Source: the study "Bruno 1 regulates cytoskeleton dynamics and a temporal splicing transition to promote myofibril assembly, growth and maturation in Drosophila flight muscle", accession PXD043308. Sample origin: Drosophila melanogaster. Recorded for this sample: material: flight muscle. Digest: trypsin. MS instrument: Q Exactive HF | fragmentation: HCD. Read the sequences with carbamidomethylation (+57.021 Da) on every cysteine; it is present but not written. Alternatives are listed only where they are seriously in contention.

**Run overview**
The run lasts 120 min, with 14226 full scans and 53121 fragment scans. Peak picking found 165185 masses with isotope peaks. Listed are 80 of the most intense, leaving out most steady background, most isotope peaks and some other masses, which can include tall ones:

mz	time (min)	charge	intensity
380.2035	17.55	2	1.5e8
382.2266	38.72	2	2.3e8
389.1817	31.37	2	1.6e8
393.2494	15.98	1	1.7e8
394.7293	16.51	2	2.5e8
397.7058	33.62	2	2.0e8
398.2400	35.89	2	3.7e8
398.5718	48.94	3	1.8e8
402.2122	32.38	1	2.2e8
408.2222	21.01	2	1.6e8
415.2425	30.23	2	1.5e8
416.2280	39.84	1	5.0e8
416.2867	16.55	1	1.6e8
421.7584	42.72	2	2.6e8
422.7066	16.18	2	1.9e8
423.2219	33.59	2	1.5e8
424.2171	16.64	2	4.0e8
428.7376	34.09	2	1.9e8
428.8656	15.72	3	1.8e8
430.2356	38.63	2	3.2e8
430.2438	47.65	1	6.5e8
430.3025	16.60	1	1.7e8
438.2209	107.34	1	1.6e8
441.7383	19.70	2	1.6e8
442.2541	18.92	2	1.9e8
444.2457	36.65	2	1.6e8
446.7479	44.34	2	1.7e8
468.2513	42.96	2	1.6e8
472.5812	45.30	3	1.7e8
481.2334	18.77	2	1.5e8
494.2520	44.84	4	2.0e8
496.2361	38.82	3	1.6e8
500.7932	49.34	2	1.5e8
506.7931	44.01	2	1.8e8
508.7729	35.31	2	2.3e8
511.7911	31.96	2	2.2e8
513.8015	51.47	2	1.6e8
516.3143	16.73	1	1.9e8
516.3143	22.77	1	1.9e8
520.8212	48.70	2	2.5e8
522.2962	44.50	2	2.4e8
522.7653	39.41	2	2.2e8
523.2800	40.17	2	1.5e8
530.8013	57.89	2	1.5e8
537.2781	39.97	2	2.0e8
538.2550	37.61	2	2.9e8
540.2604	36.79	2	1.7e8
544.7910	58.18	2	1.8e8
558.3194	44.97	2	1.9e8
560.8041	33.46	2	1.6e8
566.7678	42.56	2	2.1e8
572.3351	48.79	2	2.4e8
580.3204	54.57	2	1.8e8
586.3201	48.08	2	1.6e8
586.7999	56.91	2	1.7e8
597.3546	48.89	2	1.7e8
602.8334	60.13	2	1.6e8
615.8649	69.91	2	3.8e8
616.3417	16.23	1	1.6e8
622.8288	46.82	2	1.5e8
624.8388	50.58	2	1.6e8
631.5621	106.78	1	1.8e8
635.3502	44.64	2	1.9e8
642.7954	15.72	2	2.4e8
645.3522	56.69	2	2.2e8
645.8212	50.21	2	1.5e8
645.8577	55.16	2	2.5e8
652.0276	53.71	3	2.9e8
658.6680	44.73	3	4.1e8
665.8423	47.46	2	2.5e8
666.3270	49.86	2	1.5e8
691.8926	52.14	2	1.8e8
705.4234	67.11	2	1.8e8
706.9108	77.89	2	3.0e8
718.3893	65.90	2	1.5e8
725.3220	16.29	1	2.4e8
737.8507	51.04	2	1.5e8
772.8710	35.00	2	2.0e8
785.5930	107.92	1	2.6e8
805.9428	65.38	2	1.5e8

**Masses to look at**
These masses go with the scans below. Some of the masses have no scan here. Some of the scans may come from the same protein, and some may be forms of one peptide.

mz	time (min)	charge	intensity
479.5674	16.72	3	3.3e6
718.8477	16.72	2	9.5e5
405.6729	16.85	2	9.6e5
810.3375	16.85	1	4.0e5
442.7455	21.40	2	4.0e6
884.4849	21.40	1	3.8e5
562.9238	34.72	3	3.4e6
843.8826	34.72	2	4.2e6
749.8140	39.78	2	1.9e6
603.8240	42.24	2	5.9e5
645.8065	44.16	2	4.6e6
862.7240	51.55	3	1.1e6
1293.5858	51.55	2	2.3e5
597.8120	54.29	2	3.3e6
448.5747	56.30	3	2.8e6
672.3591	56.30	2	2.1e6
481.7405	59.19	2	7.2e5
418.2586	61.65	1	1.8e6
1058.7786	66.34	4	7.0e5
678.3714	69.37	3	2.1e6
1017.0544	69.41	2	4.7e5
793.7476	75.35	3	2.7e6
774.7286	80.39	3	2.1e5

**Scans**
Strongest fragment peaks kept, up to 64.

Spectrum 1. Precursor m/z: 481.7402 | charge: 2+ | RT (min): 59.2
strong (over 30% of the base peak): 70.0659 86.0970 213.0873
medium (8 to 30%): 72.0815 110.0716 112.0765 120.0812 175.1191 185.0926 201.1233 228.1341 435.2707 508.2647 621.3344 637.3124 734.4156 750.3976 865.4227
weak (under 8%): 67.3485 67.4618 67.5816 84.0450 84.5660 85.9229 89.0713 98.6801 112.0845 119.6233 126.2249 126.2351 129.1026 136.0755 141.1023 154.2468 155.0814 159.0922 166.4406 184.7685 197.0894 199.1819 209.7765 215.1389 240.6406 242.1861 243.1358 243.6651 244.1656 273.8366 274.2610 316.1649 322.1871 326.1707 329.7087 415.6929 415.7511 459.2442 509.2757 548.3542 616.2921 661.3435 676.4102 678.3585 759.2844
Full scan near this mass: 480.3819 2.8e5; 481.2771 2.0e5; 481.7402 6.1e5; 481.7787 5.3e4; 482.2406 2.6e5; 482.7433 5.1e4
Candidate: PDIEWFR - 0.99
Protein: Bent, isoform I (bt, L0MN91)
Interpreted peaks: {"imm(P)": 70.0659, "imm(L/I)": 86.0970, "b2": 213.0873, "y1": 175.1191, "imm(F)": 120.0812, "y6": 865.4227, "y5": 750.3976, "a2": 185.0926, "y3": 508.2647, "y4": 637.3124, "imm(W)": 159.0922, "int. IE-28": 215.1389, "imm(E-18)": 84.0450, "b3": 326.1707, "y2": 322.1871, "int. IE": 243.1358}

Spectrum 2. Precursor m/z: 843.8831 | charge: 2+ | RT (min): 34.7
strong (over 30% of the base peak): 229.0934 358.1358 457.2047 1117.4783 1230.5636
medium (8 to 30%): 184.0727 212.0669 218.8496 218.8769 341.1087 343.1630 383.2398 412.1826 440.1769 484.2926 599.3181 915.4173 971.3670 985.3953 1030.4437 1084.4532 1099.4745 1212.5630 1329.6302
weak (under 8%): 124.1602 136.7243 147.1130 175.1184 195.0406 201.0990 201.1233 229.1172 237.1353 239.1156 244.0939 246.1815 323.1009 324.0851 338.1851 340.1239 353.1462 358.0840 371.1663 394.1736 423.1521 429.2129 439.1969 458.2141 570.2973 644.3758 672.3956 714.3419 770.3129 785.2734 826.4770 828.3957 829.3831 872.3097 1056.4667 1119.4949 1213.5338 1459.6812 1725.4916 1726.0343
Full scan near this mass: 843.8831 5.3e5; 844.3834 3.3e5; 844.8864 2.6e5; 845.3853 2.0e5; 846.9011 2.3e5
Candidate: NNEVISDSNDDTHVK - 0.99
Protein: a variant or close relative of Bent, isoform I (bt, L0MN91)
Interpreted peaks: {"b3": 358.1358, "b2": 229.0934, "y10": 1117.4783, "y11": 1230.5636, "b4": 457.2047, "y12": 1329.6302, "b2-17": 212.0669, "b3-17": 341.1087, "y8": 915.4173, "b4-17": 440.1769, "y9": 1030.4437, "y4": 484.2926, "y3": 383.2398, "y5": 599.3181, "y10-18": 1099.4745, "int. NEV": 343.1630, "int. NE": 244.0939, "y11-17": 1213.5338, "y8^2+": 458.2141, "y2": 246.1815, "int. EV": 229.1172, "int. IS": 201.1233, "a4": 429.2129, "y6": 714.3419, "int. HV": 237.1353, "y1": 147.1130, "b3-18": 340.1239, "a2": 201.0990, "b4-18": 439.1969, "int. THV": 338.1851, "int. TH": 239.1156}

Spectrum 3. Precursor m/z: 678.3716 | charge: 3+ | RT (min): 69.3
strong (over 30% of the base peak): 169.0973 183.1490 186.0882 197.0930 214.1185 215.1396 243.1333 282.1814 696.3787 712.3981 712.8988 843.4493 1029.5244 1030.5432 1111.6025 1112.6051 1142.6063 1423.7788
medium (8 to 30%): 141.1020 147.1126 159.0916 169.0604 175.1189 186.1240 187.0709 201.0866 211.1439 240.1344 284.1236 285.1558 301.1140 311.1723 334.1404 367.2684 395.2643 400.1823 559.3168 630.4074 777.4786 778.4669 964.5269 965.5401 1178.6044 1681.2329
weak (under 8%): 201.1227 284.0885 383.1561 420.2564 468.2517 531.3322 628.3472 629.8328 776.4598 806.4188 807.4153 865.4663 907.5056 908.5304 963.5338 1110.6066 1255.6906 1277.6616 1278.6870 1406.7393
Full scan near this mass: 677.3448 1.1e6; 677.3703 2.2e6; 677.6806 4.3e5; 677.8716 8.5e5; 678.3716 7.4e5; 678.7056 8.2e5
Candidate: VNADPIPAIIWFHNGAAVK - 0.99
Protein: Bent, isoform I (bt, L0MN91)
Interpreted peaks: {"b2": 214.1185, "int. IPA": 282.1814, "y9": 1029.5244, "y13": 1423.7788, "y13^2+ 13C": 712.8988, "y13^2+": 712.3981, "y8": 843.4493, "y10": 1142.6063, "y7": 696.3787, "b2-17": 197.0930, "int. ADP": 284.1236, "int. IPAI": 395.2643, "y1": 147.1126, "y6": 559.3168, "int. NAD": 301.1140, "b3": 285.1558, "a2": 186.1240, "b4": 400.1823, "imm(W)": 159.0916, "b4-17": 383.1561, "y11": 1255.6906, "y11^2+": 628.3472, "y13-17": 1406.7393}

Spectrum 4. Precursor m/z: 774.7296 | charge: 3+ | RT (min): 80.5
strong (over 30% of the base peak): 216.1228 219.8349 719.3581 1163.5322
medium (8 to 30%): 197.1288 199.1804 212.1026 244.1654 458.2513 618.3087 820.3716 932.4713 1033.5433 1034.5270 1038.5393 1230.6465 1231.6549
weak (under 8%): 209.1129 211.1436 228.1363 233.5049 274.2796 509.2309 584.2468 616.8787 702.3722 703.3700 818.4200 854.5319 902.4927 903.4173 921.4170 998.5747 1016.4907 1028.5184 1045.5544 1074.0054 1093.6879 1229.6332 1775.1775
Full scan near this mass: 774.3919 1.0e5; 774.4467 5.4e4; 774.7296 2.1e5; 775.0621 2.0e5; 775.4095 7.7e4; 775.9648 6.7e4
Candidate: DVHSYFATLEILNVTVEDAGK with an M+1 precursor - 0.90
Protein: Bent, isoform I (bt, L0MN91)
Interpreted peaks: {"y7": 719.3581, "b10": 1163.5322, "y9": 932.4713, "y6": 618.3087, "b7": 820.3716, "b8": 921.4170, "y8": 818.4200, "b8-18": 903.4173, "b9-18": 1016.4907, "b5-18": 584.2468, "y10": 1045.5544, "y10-17": 1028.5184}

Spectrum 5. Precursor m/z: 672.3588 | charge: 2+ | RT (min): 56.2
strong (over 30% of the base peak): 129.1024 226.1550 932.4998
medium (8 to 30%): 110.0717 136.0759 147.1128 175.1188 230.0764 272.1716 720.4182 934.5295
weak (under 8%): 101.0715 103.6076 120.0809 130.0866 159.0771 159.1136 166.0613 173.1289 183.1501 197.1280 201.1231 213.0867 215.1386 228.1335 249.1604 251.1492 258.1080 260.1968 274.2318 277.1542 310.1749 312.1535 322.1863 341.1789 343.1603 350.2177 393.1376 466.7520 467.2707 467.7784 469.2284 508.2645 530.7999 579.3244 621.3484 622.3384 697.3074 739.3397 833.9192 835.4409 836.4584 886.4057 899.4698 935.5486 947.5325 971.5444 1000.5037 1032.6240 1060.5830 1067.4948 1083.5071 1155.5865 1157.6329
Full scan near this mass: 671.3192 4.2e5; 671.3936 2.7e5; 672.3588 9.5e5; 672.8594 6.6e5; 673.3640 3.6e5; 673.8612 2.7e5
Candidate: ADPKPDVIWFR - 0.99
Protein: Bent, isoform I (bt, L0MN91)
Interpreted peaks: {"y7": 932.4998, "y5": 720.4182, "y1": 175.1188, "y9^2+": 579.3244, "y6": 835.4409, "y7^2+": 466.7520, "y8^2+": 530.7999, "y4": 621.3484, "imm(F)": 120.0809, "y9": 1157.6329, "y2": 322.1863, "int. PDV": 312.1535, "y3": 508.2645, "y8": 1060.5830, "int. DPK": 341.1789, "a2": 159.0771, "b8": 836.4584}

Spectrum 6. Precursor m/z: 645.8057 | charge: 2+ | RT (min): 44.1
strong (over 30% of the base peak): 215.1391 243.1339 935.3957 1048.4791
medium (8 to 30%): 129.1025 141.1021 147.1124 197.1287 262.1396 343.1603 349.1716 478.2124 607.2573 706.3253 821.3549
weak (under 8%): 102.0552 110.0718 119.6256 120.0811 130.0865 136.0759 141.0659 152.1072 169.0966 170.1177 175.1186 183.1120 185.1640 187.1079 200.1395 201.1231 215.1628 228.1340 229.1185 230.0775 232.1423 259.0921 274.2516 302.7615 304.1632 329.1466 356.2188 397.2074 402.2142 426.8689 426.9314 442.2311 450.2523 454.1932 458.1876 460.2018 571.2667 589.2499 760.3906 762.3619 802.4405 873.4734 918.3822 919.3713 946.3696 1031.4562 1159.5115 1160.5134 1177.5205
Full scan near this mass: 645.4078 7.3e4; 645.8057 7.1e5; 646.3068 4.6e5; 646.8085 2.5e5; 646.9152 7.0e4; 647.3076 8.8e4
Candidate: LEINDVEESDK - 0.99
Protein: Bent, isoform I (bt, L0MN91)
Interpreted peaks: {"a2": 215.1391, "b2": 243.1339, "y9": 1048.4791, "y8": 935.3957, "y5": 607.2573, "y7": 821.3549, "y6": 706.3253, "y3": 349.1716, "y4": 478.2124, "y1-18": 129.1025, "int. IND": 343.1603, "y2": 262.1396, "y1": 147.1124, "int. NDV": 329.1466, "y5-18": 589.2499, "y10": 1177.5205, "imm(E)": 102.0552, "int. IN": 228.1340, "y4-18": 460.2018, "int. ND": 230.0775, "int. VE-28": 201.1231, "int. IN-28": 200.1395, "y1-17": 130.0865, "int. NDVE": 458.1876, "b3": 356.2188, "y9-17": 1031.4562, "int. EE": 259.0921, "int. INDV": 442.2311, "int. VE": 229.1185, "y10-18": 1159.5115}

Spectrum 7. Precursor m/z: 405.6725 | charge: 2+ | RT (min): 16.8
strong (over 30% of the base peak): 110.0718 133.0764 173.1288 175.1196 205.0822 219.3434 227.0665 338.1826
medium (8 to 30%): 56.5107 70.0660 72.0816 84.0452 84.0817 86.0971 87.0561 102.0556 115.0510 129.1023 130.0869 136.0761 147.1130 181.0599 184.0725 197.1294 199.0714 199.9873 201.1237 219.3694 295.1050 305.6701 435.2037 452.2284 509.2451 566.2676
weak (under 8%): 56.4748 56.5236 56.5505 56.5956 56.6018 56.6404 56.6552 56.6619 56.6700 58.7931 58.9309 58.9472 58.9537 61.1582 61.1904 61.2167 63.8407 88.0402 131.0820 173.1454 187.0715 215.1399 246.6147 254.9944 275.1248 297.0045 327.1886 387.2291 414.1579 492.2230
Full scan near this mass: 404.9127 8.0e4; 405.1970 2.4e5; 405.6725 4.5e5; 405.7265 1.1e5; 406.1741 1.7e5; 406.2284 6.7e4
Candidate: EDGGNYR - 0.98
Protein: Bent, isoform I (bt, L0MN91)
Interpreted peaks: {"b2-18": 227.0665, "y1": 175.1196, "y2": 338.1826, "y5": 566.2676, "imm(E-18)": 84.0452, "a1": 102.0556, "y3-17": 435.2037, "y3": 452.2284, "imm(N)": 87.0561, "y4": 509.2451, "imm(Y)": 136.0761, "imm(D)": 88.0402, "y5-17^2+": 275.1248, "y4-17^2+": 246.6147, "y4-17": 492.2230}

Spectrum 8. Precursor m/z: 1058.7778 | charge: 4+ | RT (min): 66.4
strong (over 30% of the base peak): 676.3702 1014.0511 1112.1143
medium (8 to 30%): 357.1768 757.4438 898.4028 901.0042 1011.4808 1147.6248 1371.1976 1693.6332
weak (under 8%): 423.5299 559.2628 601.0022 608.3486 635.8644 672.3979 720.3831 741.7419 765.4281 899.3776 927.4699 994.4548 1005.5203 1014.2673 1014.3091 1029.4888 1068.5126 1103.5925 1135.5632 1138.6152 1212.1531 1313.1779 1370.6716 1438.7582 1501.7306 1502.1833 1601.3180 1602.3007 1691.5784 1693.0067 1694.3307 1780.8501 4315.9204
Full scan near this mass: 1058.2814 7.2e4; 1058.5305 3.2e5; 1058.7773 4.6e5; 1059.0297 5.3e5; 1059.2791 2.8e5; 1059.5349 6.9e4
Candidate: NELGESNATISLNFDSDEAPVPESAEGIKPTFTERPVIR with an M+2 precursor - 0.80 / NELGESNATISLN(+0.98)FDSDEAPVPESAEGIKPTFTERPVIR with an M+1 precursor - 0.10
Protein: Bent, isoform I (bt, L0MN91)
Interpreted peaks for the first candidate: {"y20^2+": 1112.1143, "y18^2+": 1014.0511, "y18^3+": 676.3702, "y21^2+": 1147.6248, "b9-18": 898.4028, "y16^2+": 901.0042, "y13^2+": 757.4438, "b3": 357.1768, "b10-18": 1011.4808, "y25^2+": 1370.6716, "y18-17^2+": 1005.5203, "y22^2+": 1212.1531, "y20-17^2+": 1103.5925, "y20^3+": 741.7419, "y24^2+": 1313.1779, "b9-17": 899.3776, "y11^2+": 672.3979, "b10": 1029.4888, "y29^2+": 1601.3180, "y21-18^2+": 1138.6152, "y10^2+": 608.3486, "y16^3+": 601.0022, "y21^3+": 765.4281}

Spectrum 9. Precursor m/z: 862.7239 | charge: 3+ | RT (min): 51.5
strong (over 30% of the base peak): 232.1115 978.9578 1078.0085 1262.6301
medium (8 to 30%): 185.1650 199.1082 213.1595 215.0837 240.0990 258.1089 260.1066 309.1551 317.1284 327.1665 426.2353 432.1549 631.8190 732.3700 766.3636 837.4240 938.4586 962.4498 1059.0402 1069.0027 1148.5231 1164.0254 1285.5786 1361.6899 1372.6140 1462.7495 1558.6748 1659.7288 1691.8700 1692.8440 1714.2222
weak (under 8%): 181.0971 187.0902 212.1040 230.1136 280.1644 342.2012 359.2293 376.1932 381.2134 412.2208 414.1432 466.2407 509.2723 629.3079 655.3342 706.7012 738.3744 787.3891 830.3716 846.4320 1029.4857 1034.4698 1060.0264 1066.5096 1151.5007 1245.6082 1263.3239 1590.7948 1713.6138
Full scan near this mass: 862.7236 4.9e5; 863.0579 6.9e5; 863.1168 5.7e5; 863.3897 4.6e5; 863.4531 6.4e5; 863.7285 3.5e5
Candidate: CVGDPTPTVTWSHGETELNESNR - 0.99
Protein: Bent, isoform I (bt, L0MN91)
Interpreted peaks: {"a2": 232.1115, "y17^2+": 978.9578, "y19^2+": 1078.0085, "b2": 260.1066, "b4": 432.1549, "y10": 1148.5231, "y12": 1372.6140, "y11": 1285.5786, "y14": 1659.7288, "y13": 1558.6748, "b3": 317.1284, "int. PT": 199.1082, "y21^2+": 1164.0254, "y8": 962.4498, "y6": 732.3700, "y19-18^2+": 1069.0027, "y14^2+": 830.3716, "y18^2+": 1029.4857, "int. PT-18": 181.0971, "y3": 376.1932, "b4-18": 414.1432}
Probable second peptide in the scan: IVEQPTQVTQTVPVQTAHYYQR [z=3] - b2 213.1595, b3 342.2012, y3 466.2407, y4 629.3079, y5 766.3636, y8 1066.5096, y10 1262.6301, y11 1361.6899, y12 1462.7495, y13 1590.7948

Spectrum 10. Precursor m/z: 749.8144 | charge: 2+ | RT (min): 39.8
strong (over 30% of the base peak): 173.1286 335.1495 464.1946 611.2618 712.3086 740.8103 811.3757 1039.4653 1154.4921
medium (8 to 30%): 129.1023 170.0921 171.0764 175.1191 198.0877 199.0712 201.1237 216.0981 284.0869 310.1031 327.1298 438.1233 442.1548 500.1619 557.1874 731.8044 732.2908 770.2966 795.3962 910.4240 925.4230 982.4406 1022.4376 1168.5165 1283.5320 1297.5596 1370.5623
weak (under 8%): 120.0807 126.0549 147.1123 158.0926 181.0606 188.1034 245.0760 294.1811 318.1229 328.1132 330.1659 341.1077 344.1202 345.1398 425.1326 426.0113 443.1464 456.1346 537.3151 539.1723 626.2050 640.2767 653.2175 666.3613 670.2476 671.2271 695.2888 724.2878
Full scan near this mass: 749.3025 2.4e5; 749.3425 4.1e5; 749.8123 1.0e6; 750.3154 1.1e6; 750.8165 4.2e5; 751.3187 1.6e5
Candidate: QSEDGGNVTFECR - 0.99
Protein: Bent, isoform I (bt, L0MN91)
Interpreted peaks: {"y5": 712.3086, "y9": 1039.4653, "precursor-18^2+": 740.8103, "y2": 335.1495, "y4": 611.2618, "int. VT-28": 173.1286, "y10": 1154.4921, "y6": 811.3757, "y3": 464.1946, "y1": 175.1191, "b2-18": 198.0877, "y11": 1283.5320, "b4-18": 442.1548, "y8": 982.4406, "y7": 925.4230, "int. VT": 201.1237, "b2-17": 199.0712, "b2": 216.0981, "b3-18": 327.1298, "b8-17": 770.2966, "y12": 1370.5623, "b6-17": 557.1874, "y9-17": 1022.4376, "b5-17": 500.1619, "int. ED": 245.0760, "y2-17": 318.1229, "b4-17": 443.1464, "a2": 188.1034, "b7-17": 671.2271, "b3-17": 328.1132, "b3": 345.1398, "imm(F)": 120.0807, "y5-17": 695.2888, "int. DGGN": 344.1202, "y1-17": 158.0926, "b7-18": 670.2476}

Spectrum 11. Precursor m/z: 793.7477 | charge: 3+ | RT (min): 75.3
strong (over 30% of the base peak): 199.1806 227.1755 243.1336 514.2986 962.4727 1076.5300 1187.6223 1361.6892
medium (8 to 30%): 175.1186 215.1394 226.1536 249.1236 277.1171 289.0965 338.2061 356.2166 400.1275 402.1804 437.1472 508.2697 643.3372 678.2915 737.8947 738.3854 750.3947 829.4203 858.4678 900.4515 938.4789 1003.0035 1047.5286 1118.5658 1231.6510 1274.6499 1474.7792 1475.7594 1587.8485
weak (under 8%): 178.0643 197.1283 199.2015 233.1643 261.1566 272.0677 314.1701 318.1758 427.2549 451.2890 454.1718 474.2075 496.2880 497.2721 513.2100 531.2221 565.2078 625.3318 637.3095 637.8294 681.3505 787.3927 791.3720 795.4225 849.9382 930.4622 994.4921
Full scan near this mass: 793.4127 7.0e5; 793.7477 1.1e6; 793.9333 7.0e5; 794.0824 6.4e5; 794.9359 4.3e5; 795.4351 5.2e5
Candidate: LIFECQLLSSPKPDIEWFR with an M+1 precursor - 0.99
Protein: Bent, isoform I (bt, L0MN91)
Interpreted peaks: {"a2": 199.1806, "y9": 1187.6223, "y11": 1361.6892, "y7": 962.4727, "y17^2+": 1076.5300, "b2": 227.1755, "int. IE": 243.1336, "y15^2+": 938.4789, "y10": 1274.6499, "y5": 750.3947, "y12": 1474.7792, "int. CQ": 289.0965, "y16^2+": 1003.0035, "int. IE-28": 215.1394, "y3": 508.2697, "int. CQL": 402.1804, "int. PK": 226.1536, "int. FE-28": 249.1236, "int. FE": 277.1171, "y12^2+": 737.8947, "y13": 1587.8485, "y14^2+": 858.4678, "y1": 175.1186, "int. FEC": 437.1472, "y11^2+": 681.3505, "y14-17^2+": 849.9382, "int. FECQ": 565.2078, "y16-17^2+": 994.4921, "b6": 791.3720, "int. ECQL": 531.2221, "y4": 637.3095, "y10^2+": 637.8294}

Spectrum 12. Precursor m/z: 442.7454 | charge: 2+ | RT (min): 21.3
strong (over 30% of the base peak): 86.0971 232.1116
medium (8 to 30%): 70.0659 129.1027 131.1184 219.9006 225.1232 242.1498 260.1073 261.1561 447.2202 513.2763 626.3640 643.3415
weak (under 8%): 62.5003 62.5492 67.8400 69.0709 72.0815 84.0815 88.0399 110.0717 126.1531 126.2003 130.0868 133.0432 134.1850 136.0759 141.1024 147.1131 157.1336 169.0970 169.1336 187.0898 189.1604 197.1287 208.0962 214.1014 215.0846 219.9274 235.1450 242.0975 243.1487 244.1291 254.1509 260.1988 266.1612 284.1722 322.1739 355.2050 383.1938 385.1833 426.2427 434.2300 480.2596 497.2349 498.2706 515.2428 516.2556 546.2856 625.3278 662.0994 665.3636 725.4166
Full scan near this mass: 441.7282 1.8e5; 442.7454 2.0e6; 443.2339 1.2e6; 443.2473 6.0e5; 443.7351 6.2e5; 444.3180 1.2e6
Candidate: IQPVGENK - 0.99
Protein: Bent, isoform I (bt, L0MN91)
Interpreted peaks: {"imm(L/I)": 86.0971, "y6": 643.3415, "b2": 242.1498, "y4": 447.2202, "b2-17": 225.1232, "y1-18": 129.1027, "y2": 261.1561, "imm(P)": 70.0659, "int. PV-28": 169.1336, "y1": 147.1131, "y6^2+": 322.1739, "int. PVGE": 383.1938, "int. PV": 197.1287, "imm(K-17)": 84.0815, "imm(V)": 72.0815, "y5": 546.2856, "int. PVG": 254.1509, "y6-18": 625.3278, "y1-17": 130.0868, "int. PVGEN": 497.2349, "y2-17": 244.1291, "precursor-17^2+": 434.2300}

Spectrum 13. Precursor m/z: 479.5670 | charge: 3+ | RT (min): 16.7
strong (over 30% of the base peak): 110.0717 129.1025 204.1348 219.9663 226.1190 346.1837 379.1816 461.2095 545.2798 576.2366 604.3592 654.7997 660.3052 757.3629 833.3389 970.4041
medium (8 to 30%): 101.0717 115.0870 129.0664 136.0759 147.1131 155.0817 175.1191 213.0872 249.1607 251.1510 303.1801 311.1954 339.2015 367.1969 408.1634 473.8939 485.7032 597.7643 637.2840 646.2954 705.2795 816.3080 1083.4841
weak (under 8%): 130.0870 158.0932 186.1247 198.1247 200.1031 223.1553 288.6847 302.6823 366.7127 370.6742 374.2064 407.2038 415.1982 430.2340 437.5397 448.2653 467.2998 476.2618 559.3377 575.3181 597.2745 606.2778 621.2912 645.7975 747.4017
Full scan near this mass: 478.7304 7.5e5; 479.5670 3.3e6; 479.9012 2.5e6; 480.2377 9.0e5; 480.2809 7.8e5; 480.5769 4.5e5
Candidate: KPQLHQEDDGNR - 0.99
Protein: Bent, isoform I (bt, L0MN91)
Interpreted peaks: {"y11^2+": 654.7997, "y3": 346.1837, "int. PQ": 226.1190, "y4": 461.2095, "y7": 833.3389, "imm(H)": 110.0717, "y8": 970.4041, "y5": 576.2366, "b5": 604.3592, "y6": 705.2795, "int. PQL": 339.2015, "y9": 1083.4841, "y1": 175.1191, "y10-17^2+": 597.7643, "imm(Q)": 101.0717, "y8^2+": 485.7032, "y7-17": 816.3080, "y7-18^2+": 408.1634, "int. LH": 251.1510, "precursor-17^3+": 473.8939, "b5^2+": 302.6823, "y1-17": 158.0932, "int. PQLH": 476.2618, "y10-18^2+": 597.2745, "b4": 467.2998, "y10^2+": 606.2778, "b6^2+": 366.7127, "y11-18^2+": 645.7975, "int. LH-28": 223.1553, "int. PQ-28": 198.1247}

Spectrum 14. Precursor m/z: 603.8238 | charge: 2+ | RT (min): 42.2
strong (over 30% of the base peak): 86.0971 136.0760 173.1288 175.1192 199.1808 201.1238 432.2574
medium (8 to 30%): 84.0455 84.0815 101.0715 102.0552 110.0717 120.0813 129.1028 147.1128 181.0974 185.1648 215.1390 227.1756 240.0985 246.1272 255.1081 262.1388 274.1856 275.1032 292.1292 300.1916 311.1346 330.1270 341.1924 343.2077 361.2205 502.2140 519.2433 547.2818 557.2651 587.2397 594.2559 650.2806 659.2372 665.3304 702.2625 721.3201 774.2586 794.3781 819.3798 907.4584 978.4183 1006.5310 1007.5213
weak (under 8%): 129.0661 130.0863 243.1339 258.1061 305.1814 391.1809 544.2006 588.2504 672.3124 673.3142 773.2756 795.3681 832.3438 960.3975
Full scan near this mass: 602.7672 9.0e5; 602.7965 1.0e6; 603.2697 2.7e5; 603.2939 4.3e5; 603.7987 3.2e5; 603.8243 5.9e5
Candidate: TVVIECTVASK - 0.99
Protein: Bent, isoform I (bt, L0MN91)
Interpreted peaks: {"imm(L/I)": 86.0971, "a2": 173.1288, "b2": 201.1238, "y7": 794.3781, "y9": 1006.5310, "y1-18": 129.1028, "y8": 907.4584, "b3": 300.1916, "y1": 147.1128, "imm(E-18)": 84.0455, "imm(K-17)": 84.0815, "y6": 665.3304, "imm(E)": 102.0552, "y1-17": 130.0863, "y3": 305.1814}
Probable second peptide in the scan: LLEQAMQEDK [z=2] - b2 227.1756, y2 262.1388, y3 391.1809, y4 519.2433, y5 650.2806, y6 721.3201, y8 978.4183

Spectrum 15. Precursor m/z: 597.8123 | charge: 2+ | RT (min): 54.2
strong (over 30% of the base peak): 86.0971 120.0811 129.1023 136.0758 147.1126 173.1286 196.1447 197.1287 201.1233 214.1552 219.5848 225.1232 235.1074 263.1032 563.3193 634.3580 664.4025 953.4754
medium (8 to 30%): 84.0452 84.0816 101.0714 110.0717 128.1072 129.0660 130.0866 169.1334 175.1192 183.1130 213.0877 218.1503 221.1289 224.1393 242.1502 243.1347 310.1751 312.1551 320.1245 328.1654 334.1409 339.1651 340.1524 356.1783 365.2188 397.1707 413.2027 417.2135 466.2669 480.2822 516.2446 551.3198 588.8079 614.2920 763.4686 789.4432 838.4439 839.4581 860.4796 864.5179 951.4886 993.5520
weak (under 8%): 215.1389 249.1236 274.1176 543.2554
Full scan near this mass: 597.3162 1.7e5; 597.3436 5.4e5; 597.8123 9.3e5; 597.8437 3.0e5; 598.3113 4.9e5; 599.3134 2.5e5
Candidate: QIDGFAPTFAK - 0.99
Protein: Bent, isoform I (bt, L0MN91)
Interpreted peaks: {"y5": 563.3193, "imm(F)": 120.0811, "a2": 214.1552, "imm(L/I)": 86.0971, "y6": 634.3580, "y9": 953.4754, "y2-17": 201.1233, "y1": 147.1126, "b2-17": 225.1232, "y1-18": 129.1023, "precursor-18^2+": 588.8079, "y2": 218.1503, "b4-17": 397.1707, "y3": 365.2188, "imm(K-17)": 84.0816, "y1-17": 130.0866, "imm(Q-17)": 84.0452, "b3-17": 340.1524, "y8": 838.4439, "b6-18": 614.2920, "int. FAPT": 417.2135, "a1": 101.0714, "int. DGF": 320.1245, "b2": 242.1502, "int. TF-28": 221.1289, "b3-18": 339.1651, "b2-18": 224.1393, "y4": 466.2669, "b5-18": 543.2554, "int. TF": 249.1236}
Probable second peptide in the scan: VTETVLAAVYK [z=2] - y2 310.1751, y4 480.2822, y5 551.3198, y6 664.4025, y7 763.4686, y8 864.5179

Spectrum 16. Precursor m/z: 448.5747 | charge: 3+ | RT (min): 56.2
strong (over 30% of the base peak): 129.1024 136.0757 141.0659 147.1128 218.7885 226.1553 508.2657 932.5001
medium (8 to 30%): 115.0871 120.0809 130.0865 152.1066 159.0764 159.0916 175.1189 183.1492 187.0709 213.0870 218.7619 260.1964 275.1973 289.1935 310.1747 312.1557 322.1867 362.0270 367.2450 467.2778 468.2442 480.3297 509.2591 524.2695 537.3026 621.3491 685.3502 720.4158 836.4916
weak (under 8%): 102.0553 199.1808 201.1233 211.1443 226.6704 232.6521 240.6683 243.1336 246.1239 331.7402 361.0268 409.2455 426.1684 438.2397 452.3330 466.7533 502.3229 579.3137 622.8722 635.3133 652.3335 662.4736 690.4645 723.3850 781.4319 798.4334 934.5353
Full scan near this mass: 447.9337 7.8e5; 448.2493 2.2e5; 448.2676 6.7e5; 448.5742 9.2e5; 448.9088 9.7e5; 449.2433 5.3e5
The same neutral mass as scan 5, at another charge and at about the same time. The peaks in common include that scan's y1, y2, y3, y4, y5, y7 and y7^2+.
Candidate: ADPKPDVIWFR - 0.99
Protein: Bent, isoform I (bt, L0MN91)
Interpreted peaks: {"y7": 932.5001, "y3": 508.2657, "a2": 159.0764, "y1": 175.1189, "b2": 187.0709, "y5": 720.4158, "int. PKPDV": 537.3026, "y2": 322.1867, "imm(F)": 120.0809, "y4": 621.3491, "int. PDV": 312.1557, "imm(W)": 159.0916, "y3-17^2+": 246.1239, "y7^2+": 466.7533}

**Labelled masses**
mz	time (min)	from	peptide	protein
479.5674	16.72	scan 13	KPQLHQEDDGNR	Bent, isoform I (L0MN91)
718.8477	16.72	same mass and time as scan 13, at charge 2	KPQLHQEDDGNR	Bent, isoform I (L0MN91)
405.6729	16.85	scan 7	EDGGNYR	Bent, isoform I (L0MN91)
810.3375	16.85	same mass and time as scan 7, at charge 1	EDGGNYR	Bent, isoform I (L0MN91)
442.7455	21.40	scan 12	IQPVGENK	Bent, isoform I (L0MN91)
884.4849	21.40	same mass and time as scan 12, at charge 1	IQPVGENK	Bent, isoform I (L0MN91)
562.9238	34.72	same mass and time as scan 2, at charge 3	NNEVISDSNDDTHVK	a variant or close relative of Bent, isoform I (L0MN91)
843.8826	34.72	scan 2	NNEVISDSNDDTHVK	a variant or close relative of Bent, isoform I (L0MN91)
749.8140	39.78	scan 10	QSEDGGNVTFECR	Bent, isoform I (L0MN91)
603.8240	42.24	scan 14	TVVIECTVASK	Bent, isoform I (L0MN91)
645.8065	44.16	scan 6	LEINDVEESDK	Bent, isoform I (L0MN91)
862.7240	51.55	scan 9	CVGDPTPTVTWSHGETELNESNR	Bent, isoform I (L0MN91)
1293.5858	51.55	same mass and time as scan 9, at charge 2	CVGDPTPTVTWSHGETELNESNR	Bent, isoform I (L0MN91)
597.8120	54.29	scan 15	QIDGFAPTFAK	Bent, isoform I (L0MN91)
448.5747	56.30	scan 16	ADPKPDVIWFR	Bent, isoform I (L0MN91)
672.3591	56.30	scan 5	ADPKPDVIWFR	Bent, isoform I (L0MN91)
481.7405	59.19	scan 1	PDIEWFR	Bent, isoform I (L0MN91)
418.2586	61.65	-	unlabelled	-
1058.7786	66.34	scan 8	NELGESNATISLNFDSDEAPVPESAEGIKPTFTERPVIR with an M+2 precursor (uncertain)	Bent, isoform I (L0MN91)
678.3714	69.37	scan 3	VNADPIPAIIWFHNGAAVK	Bent, isoform I (L0MN91)
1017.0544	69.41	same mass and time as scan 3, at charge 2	VNADPIPAIIWFHNGAAVK	Bent, isoform I (L0MN91)
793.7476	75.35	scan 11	LIFECQLLSSPKPDIEWFR with an M+1 precursor	Bent, isoform I (L0MN91)
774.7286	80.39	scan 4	DVHSYFATLEILNVTVEDAGK with an M+1 precursor	Bent, isoform I (L0MN91)

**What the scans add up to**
- Scans 1, 2, 3, 4, 5, 6, 7, 8, 9, 10, 11, 12, 13, 14, 15 and 16: 15 peptides of Bent, isoform I (bt, L0MN91) or of its close relatives.